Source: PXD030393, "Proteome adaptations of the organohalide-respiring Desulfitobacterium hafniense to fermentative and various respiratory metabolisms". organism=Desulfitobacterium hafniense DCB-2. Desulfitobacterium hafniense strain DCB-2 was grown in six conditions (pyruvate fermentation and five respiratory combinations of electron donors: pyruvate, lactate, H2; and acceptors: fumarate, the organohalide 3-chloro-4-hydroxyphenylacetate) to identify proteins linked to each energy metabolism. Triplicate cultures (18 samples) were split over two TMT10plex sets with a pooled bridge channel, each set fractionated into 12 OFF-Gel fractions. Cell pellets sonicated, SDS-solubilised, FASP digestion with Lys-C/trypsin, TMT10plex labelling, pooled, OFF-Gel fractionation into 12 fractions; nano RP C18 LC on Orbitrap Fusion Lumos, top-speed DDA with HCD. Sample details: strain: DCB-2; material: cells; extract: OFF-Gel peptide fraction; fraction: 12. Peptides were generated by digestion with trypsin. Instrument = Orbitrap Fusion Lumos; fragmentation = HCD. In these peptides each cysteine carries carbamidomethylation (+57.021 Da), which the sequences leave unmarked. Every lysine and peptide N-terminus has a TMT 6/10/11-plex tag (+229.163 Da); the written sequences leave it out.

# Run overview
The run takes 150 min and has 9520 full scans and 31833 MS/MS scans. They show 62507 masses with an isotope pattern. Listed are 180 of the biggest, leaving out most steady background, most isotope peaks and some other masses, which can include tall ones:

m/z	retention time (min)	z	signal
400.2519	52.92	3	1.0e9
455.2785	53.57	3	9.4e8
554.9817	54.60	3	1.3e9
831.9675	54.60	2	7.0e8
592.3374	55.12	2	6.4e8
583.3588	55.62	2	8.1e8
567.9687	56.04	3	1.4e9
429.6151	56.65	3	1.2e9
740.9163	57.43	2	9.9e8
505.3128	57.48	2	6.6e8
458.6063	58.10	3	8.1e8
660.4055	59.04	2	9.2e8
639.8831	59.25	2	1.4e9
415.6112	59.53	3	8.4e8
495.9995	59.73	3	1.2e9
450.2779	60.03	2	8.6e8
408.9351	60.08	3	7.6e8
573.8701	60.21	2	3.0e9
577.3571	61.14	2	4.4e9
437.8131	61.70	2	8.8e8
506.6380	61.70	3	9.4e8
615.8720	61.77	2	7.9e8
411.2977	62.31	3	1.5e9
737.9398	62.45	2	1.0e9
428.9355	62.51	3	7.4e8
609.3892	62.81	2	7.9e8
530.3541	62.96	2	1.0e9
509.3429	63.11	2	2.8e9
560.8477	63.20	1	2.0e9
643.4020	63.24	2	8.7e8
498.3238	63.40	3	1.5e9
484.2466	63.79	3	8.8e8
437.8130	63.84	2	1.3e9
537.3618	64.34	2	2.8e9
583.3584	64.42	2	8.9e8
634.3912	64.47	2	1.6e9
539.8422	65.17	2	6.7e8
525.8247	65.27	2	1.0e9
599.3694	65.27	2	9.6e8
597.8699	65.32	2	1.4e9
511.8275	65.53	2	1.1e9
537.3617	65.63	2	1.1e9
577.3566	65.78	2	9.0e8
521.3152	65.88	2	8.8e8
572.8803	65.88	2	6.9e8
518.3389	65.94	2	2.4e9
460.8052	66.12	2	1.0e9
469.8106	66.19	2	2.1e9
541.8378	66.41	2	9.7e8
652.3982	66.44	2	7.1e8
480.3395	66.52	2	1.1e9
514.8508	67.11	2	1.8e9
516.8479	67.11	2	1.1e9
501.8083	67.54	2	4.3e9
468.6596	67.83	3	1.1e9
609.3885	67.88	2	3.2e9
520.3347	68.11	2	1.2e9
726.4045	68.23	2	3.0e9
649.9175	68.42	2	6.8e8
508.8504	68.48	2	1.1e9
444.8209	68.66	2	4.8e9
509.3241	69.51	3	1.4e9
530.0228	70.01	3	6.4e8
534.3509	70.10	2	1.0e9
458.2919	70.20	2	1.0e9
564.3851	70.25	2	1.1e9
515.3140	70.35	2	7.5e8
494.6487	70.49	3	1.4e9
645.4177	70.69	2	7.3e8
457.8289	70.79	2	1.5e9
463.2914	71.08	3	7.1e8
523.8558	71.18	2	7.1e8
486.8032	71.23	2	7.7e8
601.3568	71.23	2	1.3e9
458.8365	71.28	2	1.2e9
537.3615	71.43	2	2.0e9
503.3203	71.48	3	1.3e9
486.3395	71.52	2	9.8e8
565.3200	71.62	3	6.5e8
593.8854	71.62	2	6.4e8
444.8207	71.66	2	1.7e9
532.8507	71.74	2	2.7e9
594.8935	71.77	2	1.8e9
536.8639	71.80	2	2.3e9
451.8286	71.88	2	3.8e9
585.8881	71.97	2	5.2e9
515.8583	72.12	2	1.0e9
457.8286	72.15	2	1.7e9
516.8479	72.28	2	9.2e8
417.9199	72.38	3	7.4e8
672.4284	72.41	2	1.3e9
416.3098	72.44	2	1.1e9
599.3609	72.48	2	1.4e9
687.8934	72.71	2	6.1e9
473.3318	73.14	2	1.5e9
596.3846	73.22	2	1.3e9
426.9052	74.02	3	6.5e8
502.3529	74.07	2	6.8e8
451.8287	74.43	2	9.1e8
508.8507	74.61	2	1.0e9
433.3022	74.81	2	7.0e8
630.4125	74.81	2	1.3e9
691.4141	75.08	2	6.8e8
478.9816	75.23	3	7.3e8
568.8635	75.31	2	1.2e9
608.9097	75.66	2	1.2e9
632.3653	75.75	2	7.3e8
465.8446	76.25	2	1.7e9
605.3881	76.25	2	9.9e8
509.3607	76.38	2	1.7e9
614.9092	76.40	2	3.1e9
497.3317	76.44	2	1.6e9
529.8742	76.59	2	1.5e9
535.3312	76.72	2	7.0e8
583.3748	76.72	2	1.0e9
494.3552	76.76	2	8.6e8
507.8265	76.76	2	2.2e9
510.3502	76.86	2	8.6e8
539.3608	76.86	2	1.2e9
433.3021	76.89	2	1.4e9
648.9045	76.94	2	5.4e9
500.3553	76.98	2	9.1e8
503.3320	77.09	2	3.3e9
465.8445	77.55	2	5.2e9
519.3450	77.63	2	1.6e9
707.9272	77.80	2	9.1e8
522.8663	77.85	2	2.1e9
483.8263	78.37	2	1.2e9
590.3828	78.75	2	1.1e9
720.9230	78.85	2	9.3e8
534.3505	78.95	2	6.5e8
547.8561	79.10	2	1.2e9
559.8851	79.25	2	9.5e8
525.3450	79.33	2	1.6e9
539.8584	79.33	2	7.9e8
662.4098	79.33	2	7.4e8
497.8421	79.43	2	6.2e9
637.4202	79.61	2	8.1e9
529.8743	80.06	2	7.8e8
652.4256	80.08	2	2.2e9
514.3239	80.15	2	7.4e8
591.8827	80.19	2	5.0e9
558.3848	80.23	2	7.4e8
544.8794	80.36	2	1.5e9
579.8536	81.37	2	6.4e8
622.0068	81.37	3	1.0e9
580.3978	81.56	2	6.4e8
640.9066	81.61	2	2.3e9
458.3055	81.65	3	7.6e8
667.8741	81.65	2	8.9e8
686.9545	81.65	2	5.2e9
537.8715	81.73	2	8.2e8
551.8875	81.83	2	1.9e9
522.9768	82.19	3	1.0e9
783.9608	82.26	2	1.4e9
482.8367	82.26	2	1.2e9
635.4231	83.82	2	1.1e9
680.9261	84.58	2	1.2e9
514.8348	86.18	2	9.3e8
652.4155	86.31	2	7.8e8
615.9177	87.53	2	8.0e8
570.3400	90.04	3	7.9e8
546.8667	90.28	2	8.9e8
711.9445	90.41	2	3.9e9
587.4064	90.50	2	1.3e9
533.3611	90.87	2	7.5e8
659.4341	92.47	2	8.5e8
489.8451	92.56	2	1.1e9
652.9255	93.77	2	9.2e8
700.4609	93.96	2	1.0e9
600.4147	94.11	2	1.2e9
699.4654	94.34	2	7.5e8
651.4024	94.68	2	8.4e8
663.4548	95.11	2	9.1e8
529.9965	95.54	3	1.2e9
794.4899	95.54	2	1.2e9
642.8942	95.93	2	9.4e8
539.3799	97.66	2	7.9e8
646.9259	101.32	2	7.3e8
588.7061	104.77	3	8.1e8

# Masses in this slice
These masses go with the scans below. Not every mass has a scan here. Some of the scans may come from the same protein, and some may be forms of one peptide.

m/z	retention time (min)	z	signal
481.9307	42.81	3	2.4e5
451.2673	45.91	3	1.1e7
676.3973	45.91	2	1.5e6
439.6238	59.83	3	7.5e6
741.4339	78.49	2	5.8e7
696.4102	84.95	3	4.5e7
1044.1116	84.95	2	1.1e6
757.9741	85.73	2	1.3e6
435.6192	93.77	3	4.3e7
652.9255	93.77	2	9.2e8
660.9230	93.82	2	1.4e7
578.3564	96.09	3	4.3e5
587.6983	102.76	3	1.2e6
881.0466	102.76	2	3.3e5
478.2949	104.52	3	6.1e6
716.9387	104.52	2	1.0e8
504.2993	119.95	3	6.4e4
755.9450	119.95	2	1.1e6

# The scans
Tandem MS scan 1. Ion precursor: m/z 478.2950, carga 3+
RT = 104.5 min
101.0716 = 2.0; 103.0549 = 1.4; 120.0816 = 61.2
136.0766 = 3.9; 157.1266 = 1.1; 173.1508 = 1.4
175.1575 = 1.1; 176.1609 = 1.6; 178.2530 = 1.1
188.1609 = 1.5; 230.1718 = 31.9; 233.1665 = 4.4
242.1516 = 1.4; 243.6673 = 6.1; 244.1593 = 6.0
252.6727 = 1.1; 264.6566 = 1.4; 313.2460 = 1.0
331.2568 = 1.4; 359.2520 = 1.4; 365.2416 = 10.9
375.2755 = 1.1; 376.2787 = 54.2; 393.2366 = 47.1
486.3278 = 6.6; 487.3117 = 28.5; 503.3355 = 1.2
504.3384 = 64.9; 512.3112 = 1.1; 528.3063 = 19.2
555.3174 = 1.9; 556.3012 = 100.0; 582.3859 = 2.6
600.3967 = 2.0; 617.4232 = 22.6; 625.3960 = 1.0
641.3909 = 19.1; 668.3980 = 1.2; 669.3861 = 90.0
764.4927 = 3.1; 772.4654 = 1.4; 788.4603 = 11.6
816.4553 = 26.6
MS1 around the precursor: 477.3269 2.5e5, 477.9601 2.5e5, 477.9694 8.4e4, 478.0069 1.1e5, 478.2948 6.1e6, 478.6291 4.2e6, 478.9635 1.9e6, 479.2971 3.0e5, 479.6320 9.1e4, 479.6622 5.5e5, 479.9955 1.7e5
ID: YYLFLQK, high
Protein: Ni/Fe-hydrogenase, b-type cytochrome subunit (Dhaf_2741, B8FWF5)
Marked peaks:
  101.0716 imm Q
  120.0816 imm F
  136.0766 imm Y
  230.1718 tag ion
  242.1516 LQ internal
  244.1593 y2-NH3++
  252.6727 y2++
  359.2520 y1-NH3
  365.2416 a1
  376.2787 y1
  393.2366 b1
  486.3278 y2-H2O
  487.3117 y2-NH3
  504.3384 y2
  512.3112 y6-NH3++
  528.3063 a2
  556.3012 b2
  600.3967 y3-NH3
  617.4232 y3
  641.3909 a3
  669.3861 b3
  764.4927 y4
  788.4603 a4
  816.4553 b4

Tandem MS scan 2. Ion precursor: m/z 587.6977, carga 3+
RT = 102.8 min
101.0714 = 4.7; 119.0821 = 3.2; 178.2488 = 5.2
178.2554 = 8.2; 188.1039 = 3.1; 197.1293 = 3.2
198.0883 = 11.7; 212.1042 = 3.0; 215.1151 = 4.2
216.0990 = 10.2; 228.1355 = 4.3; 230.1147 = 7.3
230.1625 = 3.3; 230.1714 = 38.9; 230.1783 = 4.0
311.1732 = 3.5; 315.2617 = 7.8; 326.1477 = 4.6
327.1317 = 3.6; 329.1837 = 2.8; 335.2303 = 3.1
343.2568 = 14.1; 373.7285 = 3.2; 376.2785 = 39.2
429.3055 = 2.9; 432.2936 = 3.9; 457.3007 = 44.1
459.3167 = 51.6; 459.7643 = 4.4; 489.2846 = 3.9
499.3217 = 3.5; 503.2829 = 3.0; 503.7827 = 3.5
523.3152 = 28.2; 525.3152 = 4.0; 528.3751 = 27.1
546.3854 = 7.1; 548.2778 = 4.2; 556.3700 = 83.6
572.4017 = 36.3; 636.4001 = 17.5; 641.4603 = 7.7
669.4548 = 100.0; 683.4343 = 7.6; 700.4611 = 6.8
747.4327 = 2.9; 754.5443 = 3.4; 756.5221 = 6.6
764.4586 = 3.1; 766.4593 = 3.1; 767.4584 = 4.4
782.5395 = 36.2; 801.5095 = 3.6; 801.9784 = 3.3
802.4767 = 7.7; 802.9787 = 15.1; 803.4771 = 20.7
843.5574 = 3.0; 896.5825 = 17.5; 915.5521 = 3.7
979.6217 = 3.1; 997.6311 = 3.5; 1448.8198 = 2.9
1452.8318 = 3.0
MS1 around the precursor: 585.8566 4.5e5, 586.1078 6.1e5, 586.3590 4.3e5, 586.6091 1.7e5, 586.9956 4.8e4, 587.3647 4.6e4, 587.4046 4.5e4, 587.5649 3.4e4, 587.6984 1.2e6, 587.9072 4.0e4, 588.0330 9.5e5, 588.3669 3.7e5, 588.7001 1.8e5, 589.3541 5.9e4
ID: LNVLINTQIM(ox)K, high
Protein: Formiminotransferase-cyclodeaminase (Dhaf_0556, B8FUX7)
Marked peaks:
  101.0714 imm Q
  188.1039 NT-CO internal
  198.0883 NT-H2O internal
  212.1042 TQ-H2O internal
  216.0990 NT internal
  228.1355 IN internal
  230.1147 TQ internal
  230.1714 tag ion
  311.1732 INT-H2O internal
  315.2617 a1
  329.1837 INT internal
  343.2568 b1
  376.2785 y1
  429.3055 a2
  457.3007 b2
  459.3167 y2-CH4SO
  523.3152 y2
  528.3751 a3
  556.3700 b3
  572.4017 y3-CH4SO
  636.4001 y3
  641.4603 a4
  669.4548 b4
  700.4611 y4-CH4SO
  747.4327 y4-NH3
  754.5443 a5
  764.4586 y4
  782.5395 b5
  801.5095 y5-CH4SO
  896.5825 b6
  915.5521 y6-CH4SO
  979.6217 b7-H2O
  997.6311 b7

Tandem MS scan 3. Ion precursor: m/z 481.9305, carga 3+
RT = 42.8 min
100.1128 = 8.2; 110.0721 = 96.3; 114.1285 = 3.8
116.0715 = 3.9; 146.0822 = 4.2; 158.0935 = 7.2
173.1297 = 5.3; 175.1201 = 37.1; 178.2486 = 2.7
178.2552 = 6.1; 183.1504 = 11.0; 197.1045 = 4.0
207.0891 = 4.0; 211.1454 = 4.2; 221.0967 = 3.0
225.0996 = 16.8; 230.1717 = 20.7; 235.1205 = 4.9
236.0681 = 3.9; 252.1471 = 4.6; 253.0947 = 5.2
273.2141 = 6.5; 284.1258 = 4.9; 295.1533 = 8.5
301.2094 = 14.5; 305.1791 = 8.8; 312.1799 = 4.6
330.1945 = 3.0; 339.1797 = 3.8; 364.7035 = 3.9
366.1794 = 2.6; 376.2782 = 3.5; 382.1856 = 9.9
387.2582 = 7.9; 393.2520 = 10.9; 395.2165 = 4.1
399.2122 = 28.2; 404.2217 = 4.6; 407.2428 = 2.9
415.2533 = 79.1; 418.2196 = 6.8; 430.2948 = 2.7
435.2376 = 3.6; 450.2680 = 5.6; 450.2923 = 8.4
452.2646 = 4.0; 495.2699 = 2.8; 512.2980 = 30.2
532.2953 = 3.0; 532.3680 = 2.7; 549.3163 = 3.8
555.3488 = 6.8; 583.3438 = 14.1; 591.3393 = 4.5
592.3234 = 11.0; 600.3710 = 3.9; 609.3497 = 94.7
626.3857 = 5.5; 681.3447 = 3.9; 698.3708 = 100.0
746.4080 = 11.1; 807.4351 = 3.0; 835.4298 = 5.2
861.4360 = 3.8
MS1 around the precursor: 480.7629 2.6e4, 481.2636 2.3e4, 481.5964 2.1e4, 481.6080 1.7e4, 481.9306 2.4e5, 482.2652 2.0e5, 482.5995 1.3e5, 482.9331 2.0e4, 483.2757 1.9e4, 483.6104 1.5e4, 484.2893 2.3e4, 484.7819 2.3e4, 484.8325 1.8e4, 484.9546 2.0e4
ID: ANPADHPLSHR, high
Protein: Ni/Fe-hydrogenase, b-type cytochrome subunit (Dhaf_2741, B8FWF5)
Marked peaks:
  110.0721 imm H
  158.0935 y1-NH3
  175.1201 y1
  183.1504 PL-CO internal
  197.1045 SH-CO internal
  207.0891 SH-H2O internal
  211.1454 PL internal
  225.0996 SH internal
  230.1717 tag ion
  235.1205 HP internal
  253.0947 DH internal
  273.2141 a1
  284.1258 PAD internal
  295.1533 y2-NH3
  301.2094 b1
  305.1791 y5++
  312.1799 y2
  364.7035 y6-H2O++
  382.1856 y3-NH3
  387.2582 a2
  399.2122 y3
  415.2533 b2
  418.2196 b6++
  435.2376 HPLS internal
  555.3488 a4
  583.3438 b4
  591.3393 y5-H2O
  592.3234 y5-NH3
  609.3497 y5
  681.3447 b5-NH3
  698.3708 b5
  746.4080 y6
  807.4351 a6
  835.4298 b6
  861.4360 y7

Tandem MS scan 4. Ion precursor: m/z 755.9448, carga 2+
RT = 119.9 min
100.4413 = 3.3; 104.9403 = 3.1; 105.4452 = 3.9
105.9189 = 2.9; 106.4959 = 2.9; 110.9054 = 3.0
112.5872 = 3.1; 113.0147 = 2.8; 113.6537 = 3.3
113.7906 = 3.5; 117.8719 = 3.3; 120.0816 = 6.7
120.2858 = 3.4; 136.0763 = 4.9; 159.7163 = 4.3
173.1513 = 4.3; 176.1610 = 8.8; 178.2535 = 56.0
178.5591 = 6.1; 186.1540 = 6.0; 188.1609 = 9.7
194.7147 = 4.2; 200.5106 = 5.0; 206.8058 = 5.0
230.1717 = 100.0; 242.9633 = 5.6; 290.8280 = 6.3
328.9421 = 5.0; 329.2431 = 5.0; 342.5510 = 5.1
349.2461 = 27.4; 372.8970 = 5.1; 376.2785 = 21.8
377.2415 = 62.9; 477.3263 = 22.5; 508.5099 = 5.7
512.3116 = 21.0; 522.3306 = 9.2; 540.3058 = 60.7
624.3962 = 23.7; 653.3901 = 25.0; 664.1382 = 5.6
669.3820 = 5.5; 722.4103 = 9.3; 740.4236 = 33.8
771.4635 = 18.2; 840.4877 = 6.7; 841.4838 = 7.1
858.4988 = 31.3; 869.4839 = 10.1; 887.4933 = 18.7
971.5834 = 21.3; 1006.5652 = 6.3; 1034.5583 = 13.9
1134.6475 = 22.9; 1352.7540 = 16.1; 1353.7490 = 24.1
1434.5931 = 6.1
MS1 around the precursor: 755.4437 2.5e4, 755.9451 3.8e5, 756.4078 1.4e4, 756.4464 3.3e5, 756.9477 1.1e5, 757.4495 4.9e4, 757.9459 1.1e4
ID: FYISFFTK, high
Protein: Ni/Fe-hydrogenase, b-type cytochrome subunit (Dhaf_2741, B8FWF5)
Marked peaks:
  120.0816 imm F
  136.0763 imm Y
  230.1717 tag ion
  349.2461 a1
  376.2785 y1
  377.2415 b1
  477.3263 y2
  512.3116 a2
  540.3058 b2
  624.3962 y3
  653.3901 b3
  722.4103 b4-H2O
  740.4236 b4
  771.4635 y4
  840.4877 y5-H2O
  841.4838 y5-H2O M+1
  858.4988 y5
  869.4839 b5-H2O
  887.4933 b5
  971.5834 y6
  1006.5652 a6
  1034.5583 b6
  1134.6475 y7

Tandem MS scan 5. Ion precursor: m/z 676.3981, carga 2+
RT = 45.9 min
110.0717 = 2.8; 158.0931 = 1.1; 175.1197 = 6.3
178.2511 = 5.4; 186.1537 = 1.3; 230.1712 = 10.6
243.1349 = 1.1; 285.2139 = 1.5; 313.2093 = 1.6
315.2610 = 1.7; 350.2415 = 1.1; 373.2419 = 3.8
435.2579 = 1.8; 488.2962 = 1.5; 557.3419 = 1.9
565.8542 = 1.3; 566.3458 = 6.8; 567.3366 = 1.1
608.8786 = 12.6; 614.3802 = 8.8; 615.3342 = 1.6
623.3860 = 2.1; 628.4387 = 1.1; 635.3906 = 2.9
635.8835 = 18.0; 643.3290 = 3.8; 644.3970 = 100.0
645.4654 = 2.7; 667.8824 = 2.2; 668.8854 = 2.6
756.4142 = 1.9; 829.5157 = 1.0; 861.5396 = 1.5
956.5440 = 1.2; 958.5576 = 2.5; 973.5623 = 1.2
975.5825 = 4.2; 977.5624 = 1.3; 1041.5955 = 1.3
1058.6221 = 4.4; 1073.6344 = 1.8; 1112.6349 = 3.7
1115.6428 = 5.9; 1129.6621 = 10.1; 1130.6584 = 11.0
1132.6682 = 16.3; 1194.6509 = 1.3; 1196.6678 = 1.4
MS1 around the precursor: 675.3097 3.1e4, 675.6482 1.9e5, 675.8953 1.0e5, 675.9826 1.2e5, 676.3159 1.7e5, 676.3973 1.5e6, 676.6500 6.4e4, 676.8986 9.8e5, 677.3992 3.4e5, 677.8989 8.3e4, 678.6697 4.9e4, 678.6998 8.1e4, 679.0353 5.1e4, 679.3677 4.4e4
ID: M(ox)NSEIKR, fairly high
Protein: CRISPR-associated protein TM1801 (Dhaf_2185, B8FSK8)
Marked peaks:
  158.0931 y1-NH3
  175.1197 y1
  230.1712 tag ion
  488.2962 y6++
  628.4387 y3-NH3
  643.3290 b4-CH4SO
  644.3970 precursor-CH4SO++
  645.4654 y3
  667.8824 precursor-NH3++
  756.4142 b5-CH4SO
  861.5396 y5
  958.5576 y6-NH3
  975.5825 y6

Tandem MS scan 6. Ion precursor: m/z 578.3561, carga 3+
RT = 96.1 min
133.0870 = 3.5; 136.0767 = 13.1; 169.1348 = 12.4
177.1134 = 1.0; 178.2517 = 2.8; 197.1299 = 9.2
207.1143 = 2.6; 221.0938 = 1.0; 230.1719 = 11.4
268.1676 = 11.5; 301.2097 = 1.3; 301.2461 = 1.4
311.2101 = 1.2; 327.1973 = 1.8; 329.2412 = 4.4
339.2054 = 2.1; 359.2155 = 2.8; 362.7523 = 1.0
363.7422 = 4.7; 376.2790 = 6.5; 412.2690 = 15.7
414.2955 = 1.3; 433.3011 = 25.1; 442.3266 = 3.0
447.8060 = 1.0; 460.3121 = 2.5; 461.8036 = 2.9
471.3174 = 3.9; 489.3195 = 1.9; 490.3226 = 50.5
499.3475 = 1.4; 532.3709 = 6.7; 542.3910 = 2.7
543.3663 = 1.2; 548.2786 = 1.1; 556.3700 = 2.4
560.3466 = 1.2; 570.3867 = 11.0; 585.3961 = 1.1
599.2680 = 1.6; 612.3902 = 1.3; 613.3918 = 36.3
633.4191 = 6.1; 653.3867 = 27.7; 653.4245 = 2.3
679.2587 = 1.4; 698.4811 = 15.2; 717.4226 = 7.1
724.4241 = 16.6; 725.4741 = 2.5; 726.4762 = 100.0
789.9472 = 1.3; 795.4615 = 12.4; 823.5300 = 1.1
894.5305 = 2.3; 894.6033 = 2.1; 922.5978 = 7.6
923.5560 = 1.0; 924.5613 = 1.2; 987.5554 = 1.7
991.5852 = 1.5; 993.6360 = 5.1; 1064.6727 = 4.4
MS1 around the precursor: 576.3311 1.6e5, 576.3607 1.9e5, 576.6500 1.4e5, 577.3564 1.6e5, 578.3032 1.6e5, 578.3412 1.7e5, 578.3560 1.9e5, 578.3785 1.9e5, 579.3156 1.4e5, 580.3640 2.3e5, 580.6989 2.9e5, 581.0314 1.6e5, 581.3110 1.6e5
ID: ALGVM(ox)VGNLTVGK, fairly high
Protein: Formiminotransferase-cyclodeaminase (Dhaf_0556, B8FUX7)
Marked peaks:
  230.1719 tag ion
  301.2097 b1
  376.2790 y1
  414.2955 b2
  433.3011 y2
  471.3174 b3
  532.3709 y3
  542.3910 a4
  570.3867 b4
  633.4191 y4
  653.4245 b5-CH4SO
  717.4226 b5
  923.5560 b8-CH4SO
  924.5613 b8-CH4SO M+1
  987.5554 b8

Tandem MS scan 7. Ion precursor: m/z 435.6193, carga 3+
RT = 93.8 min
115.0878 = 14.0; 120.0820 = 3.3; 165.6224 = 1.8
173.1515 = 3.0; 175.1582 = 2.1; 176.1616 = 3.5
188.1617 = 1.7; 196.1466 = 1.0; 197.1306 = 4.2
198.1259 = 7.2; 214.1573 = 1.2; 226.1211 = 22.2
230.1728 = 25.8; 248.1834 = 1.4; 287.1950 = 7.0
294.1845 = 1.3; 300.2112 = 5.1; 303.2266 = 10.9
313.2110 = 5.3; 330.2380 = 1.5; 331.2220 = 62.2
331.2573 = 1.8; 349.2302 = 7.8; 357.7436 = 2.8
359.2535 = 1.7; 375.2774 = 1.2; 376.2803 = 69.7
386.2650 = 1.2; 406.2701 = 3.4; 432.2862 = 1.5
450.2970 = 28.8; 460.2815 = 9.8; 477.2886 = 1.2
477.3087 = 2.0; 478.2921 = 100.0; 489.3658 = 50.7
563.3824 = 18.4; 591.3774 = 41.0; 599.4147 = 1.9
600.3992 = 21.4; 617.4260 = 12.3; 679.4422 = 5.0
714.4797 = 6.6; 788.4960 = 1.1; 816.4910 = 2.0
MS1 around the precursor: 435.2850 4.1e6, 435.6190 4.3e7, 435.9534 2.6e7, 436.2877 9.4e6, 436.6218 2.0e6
ID: TFIPQIK, high
Protein: Ni/Fe-hydrogenase, b-type cytochrome subunit (Dhaf_2741, B8FWF5)
Marked peaks:
  120.0820 imm F
  198.1259 PQ-CO internal
  226.1211 PQ internal
  230.1728 tag ion
  303.2266 a1
  331.2220 b1
  349.2302 y4-NH3++
  357.7436 y4++
  359.2535 y1-NH3
  376.2803 y1
  450.2970 a2
  460.2815 b2-H2O
  478.2921 b2
  489.3658 y2
  563.3824 a3
  591.3774 b3
  599.4147 y3-H2O
  600.3992 y3-NH3
  617.4260 y3
  714.4797 y4
  788.4960 a5
  816.4910 b5

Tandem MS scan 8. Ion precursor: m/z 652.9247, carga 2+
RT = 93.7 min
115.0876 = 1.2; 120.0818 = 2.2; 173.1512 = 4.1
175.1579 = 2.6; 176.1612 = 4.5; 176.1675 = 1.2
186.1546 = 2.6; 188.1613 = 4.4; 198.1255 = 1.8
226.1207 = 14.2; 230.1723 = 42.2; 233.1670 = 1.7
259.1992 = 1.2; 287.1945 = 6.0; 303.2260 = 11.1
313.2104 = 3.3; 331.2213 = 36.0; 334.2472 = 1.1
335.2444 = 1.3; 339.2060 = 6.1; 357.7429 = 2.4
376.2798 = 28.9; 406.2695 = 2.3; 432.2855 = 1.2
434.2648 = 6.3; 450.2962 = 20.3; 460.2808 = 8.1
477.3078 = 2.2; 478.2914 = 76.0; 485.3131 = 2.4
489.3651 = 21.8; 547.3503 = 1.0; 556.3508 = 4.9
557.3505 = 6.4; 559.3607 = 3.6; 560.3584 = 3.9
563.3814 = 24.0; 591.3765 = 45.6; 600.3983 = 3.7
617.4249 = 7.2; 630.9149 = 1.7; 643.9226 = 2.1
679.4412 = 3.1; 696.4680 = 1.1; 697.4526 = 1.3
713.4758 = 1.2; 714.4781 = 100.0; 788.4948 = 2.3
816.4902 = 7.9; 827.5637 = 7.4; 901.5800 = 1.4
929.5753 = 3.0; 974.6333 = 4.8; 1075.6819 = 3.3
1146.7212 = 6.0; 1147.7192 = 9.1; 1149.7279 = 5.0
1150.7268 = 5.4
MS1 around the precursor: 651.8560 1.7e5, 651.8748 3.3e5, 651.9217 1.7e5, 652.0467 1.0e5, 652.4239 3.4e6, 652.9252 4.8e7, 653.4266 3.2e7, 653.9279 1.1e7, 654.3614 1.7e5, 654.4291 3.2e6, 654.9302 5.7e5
Same neutral mass as scan 7, at another charge and at about the same time. Shared peaks include that scan's b2, b3, b5, y1, y2, y3, y4 and y4++.
ID: TFIPQIK, high
Protein: Ni/Fe-hydrogenase, b-type cytochrome subunit (Dhaf_2741, B8FWF5)
Marked peaks:
  120.0818 imm F
  198.1255 PQ-CO internal
  226.1207 PQ internal
  230.1723 tag ion
  303.2260 a1
  331.2213 b1
  339.2060 IPQ internal
  357.7429 y4++
  376.2798 y1
  450.2962 a2
  460.2808 b2-H2O
  478.2914 b2
  489.3651 y2
  563.3814 a3
  591.3765 b3
  600.3983 y3-NH3
  617.4249 y3
  643.9226 precursor-H2O++
  696.4680 y4-H2O
  697.4526 y4-NH3
  714.4781 y4
  788.4948 a5
  816.4902 b5
  827.5637 y5
  901.5800 a6
  929.5753 b6
  974.6333 y6

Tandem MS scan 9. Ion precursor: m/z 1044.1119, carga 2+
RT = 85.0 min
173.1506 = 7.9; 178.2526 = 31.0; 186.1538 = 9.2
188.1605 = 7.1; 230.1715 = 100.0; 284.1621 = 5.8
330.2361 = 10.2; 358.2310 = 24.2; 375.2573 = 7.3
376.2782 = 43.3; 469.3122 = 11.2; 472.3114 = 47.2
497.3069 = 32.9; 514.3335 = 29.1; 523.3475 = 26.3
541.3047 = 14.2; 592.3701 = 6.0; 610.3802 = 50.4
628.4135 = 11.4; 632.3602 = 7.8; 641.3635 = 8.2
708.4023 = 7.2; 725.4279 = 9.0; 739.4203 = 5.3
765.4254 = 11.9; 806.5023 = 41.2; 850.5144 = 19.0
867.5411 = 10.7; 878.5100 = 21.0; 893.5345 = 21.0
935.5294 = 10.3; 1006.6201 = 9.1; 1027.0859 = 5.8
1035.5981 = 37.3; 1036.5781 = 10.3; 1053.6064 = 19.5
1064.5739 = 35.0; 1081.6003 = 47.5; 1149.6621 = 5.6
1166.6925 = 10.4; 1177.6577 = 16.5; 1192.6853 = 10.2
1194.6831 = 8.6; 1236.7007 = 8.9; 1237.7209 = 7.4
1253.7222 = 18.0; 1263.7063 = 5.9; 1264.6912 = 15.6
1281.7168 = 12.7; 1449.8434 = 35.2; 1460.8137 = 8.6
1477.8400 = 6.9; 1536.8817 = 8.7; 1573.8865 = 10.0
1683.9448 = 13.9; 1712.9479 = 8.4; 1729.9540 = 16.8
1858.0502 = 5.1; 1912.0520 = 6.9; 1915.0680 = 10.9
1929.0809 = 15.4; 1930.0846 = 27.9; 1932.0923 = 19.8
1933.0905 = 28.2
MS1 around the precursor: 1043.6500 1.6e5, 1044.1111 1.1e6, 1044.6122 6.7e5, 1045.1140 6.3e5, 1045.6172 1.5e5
ID: QRPNGIGEISPVSFK, high
Protein: CRISPR-associated protein TM1801 (Dhaf_2185, B8FSK8)
Marked peaks:
  230.1715 tag ion
  284.1621 SPV internal
  330.2361 a1
  358.2310 b1
  376.2782 y1
  497.3069 b2-NH3
  514.3335 b2
  523.3475 y2
  541.3047 b8++
  592.3701 y3-H2O
  610.3802 y3
  632.3602 b10-H2O++
  641.3635 b10++
  708.4023 b4-NH3
  725.4279 b4
  739.4203 b12++
  765.4254 b5-NH3
  806.5023 y5
  878.5100 b6-NH3
  893.5345 y6
  935.5294 b7-NH3
  1006.6201 y7
  1035.5981 precursor-NH3++
  1053.6064 a8
  1064.5739 b8-NH3
  1081.6003 b8
  1166.6925 a9
  1177.6577 b9-NH3
  1192.6853 y9
  1194.6831 b9
  1253.7222 a10
  1263.7063 b10-H2O
  1264.6912 b10-NH3
  1281.7168 b10
  1449.8434 a12
  1460.8137 b12-NH3
  1477.8400 b12
  1573.8865 y13

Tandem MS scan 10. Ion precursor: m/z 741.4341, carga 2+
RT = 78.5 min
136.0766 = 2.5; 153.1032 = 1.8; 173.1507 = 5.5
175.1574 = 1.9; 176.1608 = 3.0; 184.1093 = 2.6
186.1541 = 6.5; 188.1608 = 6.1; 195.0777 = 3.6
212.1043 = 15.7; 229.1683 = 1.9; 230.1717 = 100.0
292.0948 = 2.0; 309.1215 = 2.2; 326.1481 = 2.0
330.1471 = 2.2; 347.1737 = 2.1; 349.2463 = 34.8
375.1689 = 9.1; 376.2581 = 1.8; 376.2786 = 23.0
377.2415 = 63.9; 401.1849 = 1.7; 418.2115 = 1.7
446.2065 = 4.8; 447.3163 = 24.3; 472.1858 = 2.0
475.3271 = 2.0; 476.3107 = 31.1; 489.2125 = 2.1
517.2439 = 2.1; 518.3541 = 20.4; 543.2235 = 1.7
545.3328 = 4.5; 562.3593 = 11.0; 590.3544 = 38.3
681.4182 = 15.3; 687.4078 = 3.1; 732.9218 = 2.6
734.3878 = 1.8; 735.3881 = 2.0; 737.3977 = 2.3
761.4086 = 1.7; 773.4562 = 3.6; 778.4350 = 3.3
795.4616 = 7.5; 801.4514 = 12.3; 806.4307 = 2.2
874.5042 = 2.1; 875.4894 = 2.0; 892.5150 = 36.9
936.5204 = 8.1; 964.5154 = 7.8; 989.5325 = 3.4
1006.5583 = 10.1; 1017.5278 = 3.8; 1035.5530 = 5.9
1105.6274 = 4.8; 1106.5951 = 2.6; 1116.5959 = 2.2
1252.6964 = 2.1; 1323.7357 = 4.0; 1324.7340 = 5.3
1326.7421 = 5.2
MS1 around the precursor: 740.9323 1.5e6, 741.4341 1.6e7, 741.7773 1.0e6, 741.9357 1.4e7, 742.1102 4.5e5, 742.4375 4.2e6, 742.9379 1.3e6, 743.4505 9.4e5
ID: FVNPNYAAK, high
Protein: CRISPR-associated protein TM1801 (Dhaf_2185, B8FSK8)
Marked peaks:
  136.0766 imm Y
  184.1093 NP-CO internal
  212.1043 NP internal
  230.1717 tag ion
  326.1481 NPN internal
  349.2463 a1
  375.1689 PNY internal
  376.2786 y1
  377.2415 b1
  446.2065 PNYA internal
  447.3163 y2
  476.3107 b2
  489.2125 NPNY internal
  517.2439 PNYAA internal
  518.3541 y3
  562.3593 a3
  590.3544 b3
  681.4182 y4
  687.4078 b4
  732.9218 precursor-NH3++
  773.4562 a5
  778.4350 y5-NH3
  795.4616 y5
  801.4514 b5
  875.4894 y6-NH3
  892.5150 y6
  936.5204 a6
  964.5154 b6
  989.5325 y7-NH3
  1006.5583 y7
  1035.5530 b7
  1105.6274 y8
  1106.5951 b8

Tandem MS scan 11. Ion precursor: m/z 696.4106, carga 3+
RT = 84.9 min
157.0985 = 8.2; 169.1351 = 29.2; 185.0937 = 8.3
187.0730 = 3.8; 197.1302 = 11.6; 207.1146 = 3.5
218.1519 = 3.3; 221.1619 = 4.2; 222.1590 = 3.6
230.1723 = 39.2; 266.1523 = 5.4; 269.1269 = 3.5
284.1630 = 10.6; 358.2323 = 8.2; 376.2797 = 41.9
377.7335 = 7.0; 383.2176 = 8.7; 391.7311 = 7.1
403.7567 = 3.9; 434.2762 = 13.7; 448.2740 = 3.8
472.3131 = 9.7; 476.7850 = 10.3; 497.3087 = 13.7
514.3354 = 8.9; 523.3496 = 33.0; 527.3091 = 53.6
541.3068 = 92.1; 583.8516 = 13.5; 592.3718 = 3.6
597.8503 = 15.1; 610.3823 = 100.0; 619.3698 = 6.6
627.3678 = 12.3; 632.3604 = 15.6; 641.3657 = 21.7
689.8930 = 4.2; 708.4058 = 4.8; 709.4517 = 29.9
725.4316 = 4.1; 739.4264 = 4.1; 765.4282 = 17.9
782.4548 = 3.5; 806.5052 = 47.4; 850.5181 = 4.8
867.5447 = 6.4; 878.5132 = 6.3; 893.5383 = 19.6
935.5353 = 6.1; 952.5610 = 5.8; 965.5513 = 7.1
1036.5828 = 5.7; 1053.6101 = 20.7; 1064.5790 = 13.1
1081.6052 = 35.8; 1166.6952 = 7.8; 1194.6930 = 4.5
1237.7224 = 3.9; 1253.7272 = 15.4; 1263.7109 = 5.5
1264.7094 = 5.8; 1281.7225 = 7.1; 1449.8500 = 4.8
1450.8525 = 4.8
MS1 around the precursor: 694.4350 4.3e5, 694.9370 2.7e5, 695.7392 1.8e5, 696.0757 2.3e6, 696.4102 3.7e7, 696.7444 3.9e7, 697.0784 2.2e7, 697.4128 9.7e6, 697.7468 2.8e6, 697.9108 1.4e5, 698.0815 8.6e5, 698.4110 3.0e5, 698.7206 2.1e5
Same neutral mass as scan 9, in a different charge state and at about the same time. The peaks in common include scan 9's b10, b10++, b12++, y1, y2, y3, y5 and y6.
ID: QRPNGIGEISPVSFK, high
Protein: CRISPR-associated protein TM1801 (Dhaf_2185, B8FSK8)
Marked peaks:
  157.0985 SP-CO internal
  169.1351 PV-CO internal
  185.0937 SP internal
  187.0730 GE internal
  197.1302 PV internal
  230.1723 tag ion
  266.1523 SPV-H2O internal
  269.1269 PNG internal
  284.1630 SPV internal
  358.2323 b1
  376.2797 y1
  383.2176 b5-NH3++
  391.7311 b5++
  403.7567 y5++
  448.2740 b6++
  476.7850 b7++
  497.3087 b2-NH3
  514.3354 b2
  523.3496 y2
  541.3068 b8++
  592.3718 y3-H2O
  597.8503 b9++
  610.3823 y3
  632.3604 b10-H2O++
  641.3657 b10++
  689.8930 b11++
  708.4058 b4-NH3
  709.4517 y4
  725.4316 b4
  739.4264 b12++
  765.4282 b5-NH3
  782.4548 b5
  806.5052 y5
  878.5132 b6-NH3
  893.5383 y6
  935.5353 b7-NH3
  952.5610 b7
  1053.6101 a8
  1064.5790 b8-NH3
  1081.6052 b8
  1166.6952 a9
  1194.6930 b9
  1253.7272 a10
  1263.7109 b10-H2O
  1264.7094 b10-H2O M+1
  1281.7225 b10

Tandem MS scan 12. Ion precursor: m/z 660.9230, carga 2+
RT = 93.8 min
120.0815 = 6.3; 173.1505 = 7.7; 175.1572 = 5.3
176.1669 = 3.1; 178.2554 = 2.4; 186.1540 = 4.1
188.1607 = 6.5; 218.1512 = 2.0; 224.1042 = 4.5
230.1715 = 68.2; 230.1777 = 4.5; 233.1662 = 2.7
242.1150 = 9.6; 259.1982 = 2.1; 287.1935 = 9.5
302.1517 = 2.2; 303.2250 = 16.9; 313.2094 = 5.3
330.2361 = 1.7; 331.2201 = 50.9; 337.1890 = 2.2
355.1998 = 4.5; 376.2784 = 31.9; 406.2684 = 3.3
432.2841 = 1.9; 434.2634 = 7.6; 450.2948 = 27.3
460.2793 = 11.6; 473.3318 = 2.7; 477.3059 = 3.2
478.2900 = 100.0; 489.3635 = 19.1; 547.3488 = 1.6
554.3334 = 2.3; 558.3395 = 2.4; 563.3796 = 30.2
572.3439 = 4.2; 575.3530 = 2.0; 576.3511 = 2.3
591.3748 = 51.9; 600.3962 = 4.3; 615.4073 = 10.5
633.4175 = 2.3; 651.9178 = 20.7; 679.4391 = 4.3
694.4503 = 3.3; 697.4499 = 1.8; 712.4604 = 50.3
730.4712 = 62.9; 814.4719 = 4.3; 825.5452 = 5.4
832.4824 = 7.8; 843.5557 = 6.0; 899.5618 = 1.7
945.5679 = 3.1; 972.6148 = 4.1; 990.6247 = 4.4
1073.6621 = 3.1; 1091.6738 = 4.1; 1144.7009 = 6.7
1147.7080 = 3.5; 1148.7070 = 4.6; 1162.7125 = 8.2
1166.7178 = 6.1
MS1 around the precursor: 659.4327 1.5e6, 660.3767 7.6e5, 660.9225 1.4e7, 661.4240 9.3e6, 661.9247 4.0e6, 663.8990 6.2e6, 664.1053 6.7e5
Relative to scan 7, the neutral mass is about 16.00 Da heavier. Shared peaks include that scan's b1, b2, b3, y1 and y2. Moved by the same mass: that scan's b5 to 832.4824, y4 to 730.4712.
ID: TFIP(ox)QIK, medium
Protein: Ni/Fe-hydrogenase, b-type cytochrome subunit (Dhaf_2741, B8FWF5), if the peptide is right
Marked peaks:
  120.0815 imm F
  230.1715 tag ion
  242.1150 P(ox)Q internal
  303.2250 a1
  331.2201 b1
  355.1998 IP(ox)Q internal
  376.2784 y1
  450.2948 a2
  460.2793 b2-H2O
  478.2900 b2
  489.3635 y2
  563.3796 a3
  591.3748 b3
  600.3962 y3-NH3
  651.9178 precursor-H2O++
  712.4604 y4-H2O
  730.4712 y4
  814.4719 b5-H2O
  832.4824 b5
  843.5557 y5
  945.5679 b6
  990.6247 y6

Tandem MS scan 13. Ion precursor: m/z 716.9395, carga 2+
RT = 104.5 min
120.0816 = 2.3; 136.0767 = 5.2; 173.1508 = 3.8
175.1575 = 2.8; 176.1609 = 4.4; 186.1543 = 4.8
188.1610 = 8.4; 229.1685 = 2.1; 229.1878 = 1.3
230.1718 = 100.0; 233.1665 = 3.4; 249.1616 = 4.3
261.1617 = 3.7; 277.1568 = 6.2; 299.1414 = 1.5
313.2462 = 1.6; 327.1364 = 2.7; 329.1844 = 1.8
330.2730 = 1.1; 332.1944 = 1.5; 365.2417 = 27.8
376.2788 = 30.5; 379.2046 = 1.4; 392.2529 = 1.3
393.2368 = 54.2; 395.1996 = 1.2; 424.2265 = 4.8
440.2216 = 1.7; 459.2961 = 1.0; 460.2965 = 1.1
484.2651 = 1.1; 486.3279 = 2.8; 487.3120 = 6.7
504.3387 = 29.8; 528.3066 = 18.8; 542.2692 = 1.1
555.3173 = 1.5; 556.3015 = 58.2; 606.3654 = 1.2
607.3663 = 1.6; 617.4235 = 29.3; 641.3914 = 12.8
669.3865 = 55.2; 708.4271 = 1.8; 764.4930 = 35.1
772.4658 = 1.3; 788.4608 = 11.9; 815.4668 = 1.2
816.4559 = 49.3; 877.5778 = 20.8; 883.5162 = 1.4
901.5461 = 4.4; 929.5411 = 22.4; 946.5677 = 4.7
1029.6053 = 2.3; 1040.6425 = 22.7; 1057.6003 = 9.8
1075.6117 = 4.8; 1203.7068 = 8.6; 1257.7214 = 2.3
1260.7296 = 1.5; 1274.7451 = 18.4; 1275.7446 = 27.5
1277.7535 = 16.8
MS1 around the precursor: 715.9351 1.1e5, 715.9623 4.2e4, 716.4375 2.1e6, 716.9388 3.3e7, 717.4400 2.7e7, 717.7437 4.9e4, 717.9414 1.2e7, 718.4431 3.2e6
Same neutral mass as scan 1, in a different charge state and at about the same time. Shared peaks include scan 1's b1, b2, b3, b4, y1, y2, y3 and y4.
ID: YYLFLQK, high
Protein: Ni/Fe-hydrogenase, b-type cytochrome subunit (Dhaf_2741, B8FWF5)
Marked peaks:
  120.0816 imm F
  136.0767 imm Y
  230.1718 tag ion
  233.1665 LF-CO internal
  249.1616 YL-CO internal
  261.1617 LF internal
  277.1568 YL internal
  365.2417 a1
  376.2788 y1
  393.2368 b1
  424.2265 YLF internal
  486.3279 y2-H2O
  487.3120 y2-NH3
  504.3387 y2
  528.3066 a2
  556.3015 b2
  617.4235 y3
  641.3914 a3
  669.3865 b3
  708.4271 precursor-NH3++
  764.4930 y4
  788.4608 a4
  816.4559 b4
  877.5778 y5
  901.5461 a5
  929.5411 b5
  1029.6053 a6
  1040.6425 y6
  1057.6003 b6

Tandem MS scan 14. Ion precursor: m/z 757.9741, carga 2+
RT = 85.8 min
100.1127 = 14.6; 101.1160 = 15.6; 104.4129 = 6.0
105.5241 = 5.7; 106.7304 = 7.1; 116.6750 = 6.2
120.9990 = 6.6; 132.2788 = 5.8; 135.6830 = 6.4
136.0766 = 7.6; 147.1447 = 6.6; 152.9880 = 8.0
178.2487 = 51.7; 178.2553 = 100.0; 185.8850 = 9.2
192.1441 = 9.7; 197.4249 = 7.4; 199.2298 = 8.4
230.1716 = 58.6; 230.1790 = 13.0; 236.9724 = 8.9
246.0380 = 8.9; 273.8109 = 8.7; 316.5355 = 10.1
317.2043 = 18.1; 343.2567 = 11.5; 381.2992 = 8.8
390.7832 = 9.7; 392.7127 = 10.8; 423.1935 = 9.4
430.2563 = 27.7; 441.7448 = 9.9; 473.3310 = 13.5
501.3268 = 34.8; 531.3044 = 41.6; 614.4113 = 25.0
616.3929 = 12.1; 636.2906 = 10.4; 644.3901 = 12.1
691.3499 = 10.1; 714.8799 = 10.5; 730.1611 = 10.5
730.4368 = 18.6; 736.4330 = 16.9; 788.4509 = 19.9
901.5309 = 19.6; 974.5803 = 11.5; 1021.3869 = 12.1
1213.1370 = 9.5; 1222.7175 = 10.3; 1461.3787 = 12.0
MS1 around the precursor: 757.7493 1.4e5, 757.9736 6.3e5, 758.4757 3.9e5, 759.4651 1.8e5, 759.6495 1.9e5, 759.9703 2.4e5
ID: SLAIIGPSGGGK, medium
Protein: ABC transporter related (Dhaf_3794, B8FRQ0), if the peptide is right
Marked peaks:
  230.1716 tag ion
  317.2043 b1
  473.3310 a3
  501.3268 b3
  614.4113 b4
  788.4509 y7
  901.5309 y8

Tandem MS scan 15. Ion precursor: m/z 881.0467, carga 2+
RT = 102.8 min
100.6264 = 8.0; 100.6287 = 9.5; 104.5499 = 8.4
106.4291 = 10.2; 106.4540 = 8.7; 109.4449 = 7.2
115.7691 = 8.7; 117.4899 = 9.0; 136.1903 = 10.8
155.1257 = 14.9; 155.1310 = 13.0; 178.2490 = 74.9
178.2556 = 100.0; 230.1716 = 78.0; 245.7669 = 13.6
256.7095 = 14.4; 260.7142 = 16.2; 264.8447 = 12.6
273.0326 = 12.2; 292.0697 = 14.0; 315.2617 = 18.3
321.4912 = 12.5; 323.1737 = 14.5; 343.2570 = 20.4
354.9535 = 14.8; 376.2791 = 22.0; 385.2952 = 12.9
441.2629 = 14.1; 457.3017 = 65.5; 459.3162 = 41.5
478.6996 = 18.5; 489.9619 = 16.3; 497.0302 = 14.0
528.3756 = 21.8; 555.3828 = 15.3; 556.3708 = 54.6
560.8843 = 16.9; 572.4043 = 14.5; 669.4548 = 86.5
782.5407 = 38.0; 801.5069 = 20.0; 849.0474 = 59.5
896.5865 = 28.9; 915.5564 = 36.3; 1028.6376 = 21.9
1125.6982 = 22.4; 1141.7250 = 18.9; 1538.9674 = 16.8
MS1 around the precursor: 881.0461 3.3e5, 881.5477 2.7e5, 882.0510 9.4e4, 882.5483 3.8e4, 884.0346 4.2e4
The same neutral mass as scan 2, in a different charge state and at about the same time. The peaks in common include that scan's b1, b2, b3, b4, b5, b6 and y1.
ID: LNVLINTQIM(ox)K, high
Protein: Formiminotransferase-cyclodeaminase (Dhaf_0556, B8FUX7)
Marked peaks:
  230.1716 tag ion
  315.2617 a1
  343.2570 b1
  376.2791 y1
  457.3017 b2
  459.3162 y2-CH4SO
  528.3756 a3
  556.3708 b3
  572.4043 y3-CH4SO
  669.4548 b4
  782.5407 b5
  801.5069 y5-CH4SO
  849.0474 precursor-CH4SO++
  896.5865 b6
  915.5564 y6-CH4SO
  1028.6376 y7-CH4SO
  1125.6982 b8
  1141.7250 y8-CH4SO

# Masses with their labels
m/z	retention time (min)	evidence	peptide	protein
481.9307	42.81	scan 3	ANPADHPLSHR	Ni/Fe-hydrogenase, b-type cytochrome subunit (B8FWF5)
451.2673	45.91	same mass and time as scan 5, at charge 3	M(ox)NSEIKR	CRISPR-associated protein TM1801 (B8FSK8)
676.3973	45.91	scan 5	M(ox)NSEIKR	CRISPR-associated protein TM1801 (B8FSK8)
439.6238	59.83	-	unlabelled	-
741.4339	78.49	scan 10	FVNPNYAAK	CRISPR-associated protein TM1801 (B8FSK8)
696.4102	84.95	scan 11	QRPNGIGEISPVSFK	CRISPR-associated protein TM1801 (B8FSK8)
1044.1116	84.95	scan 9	QRPNGIGEISPVSFK	CRISPR-associated protein TM1801 (B8FSK8)
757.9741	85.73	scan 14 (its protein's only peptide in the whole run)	SLAIIGPSGGGK (uncertain)	ABC transporter related (B8FRQ0), if the peptide is right (rests on one peptide)
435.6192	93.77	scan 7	TFIPQIK	Ni/Fe-hydrogenase, b-type cytochrome subunit (B8FWF5)
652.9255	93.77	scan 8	TFIPQIK	Ni/Fe-hydrogenase, b-type cytochrome subunit (B8FWF5)
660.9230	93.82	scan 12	TFIP(ox)QIK (uncertain)	Ni/Fe-hydrogenase, b-type cytochrome subunit (B8FWF5), if the peptide is right
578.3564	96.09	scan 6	ALGVM(ox)VGNLTVGK	Formiminotransferase-cyclodeaminase (B8FUX7)
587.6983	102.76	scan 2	LNVLINTQIM(ox)K	Formiminotransferase-cyclodeaminase (B8FUX7)
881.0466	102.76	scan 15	LNVLINTQIM(ox)K	Formiminotransferase-cyclodeaminase (B8FUX7)
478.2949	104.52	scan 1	YYLFLQK	Ni/Fe-hydrogenase, b-type cytochrome subunit (B8FWF5)
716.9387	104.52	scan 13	YYLFLQK	Ni/Fe-hydrogenase, b-type cytochrome subunit (B8FWF5)
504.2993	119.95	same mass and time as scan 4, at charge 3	FYISFFTK	Ni/Fe-hydrogenase, b-type cytochrome subunit (B8FWF5)
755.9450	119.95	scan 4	FYISFFTK	Ni/Fe-hydrogenase, b-type cytochrome subunit (B8FWF5)

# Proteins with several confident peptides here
- Scans 1, 3, 4, 7, 8 and 13: 4 peptides of Ni/Fe-hydrogenase, b-type cytochrome subunit (Dhaf_2741, B8FWF5). These scans cover residues 2-12, 63-70 and 86-99 of its 207 residues. Scan 12 may belong here too.
- Scans 2, 6 and 15: 2 peptides of Formiminotransferase-cyclodeaminase (Dhaf_0556, B8FUX7). These scans cover residues 35-47 and 162-172 of its 212 residues.
- Scans 5, 9, 10 and 11: 3 peptides of CRISPR-associated protein TM1801 (Dhaf_2185, B8FSK8). These scans cover residues 1-7, 33-47 and 189-197 of its 294 residues.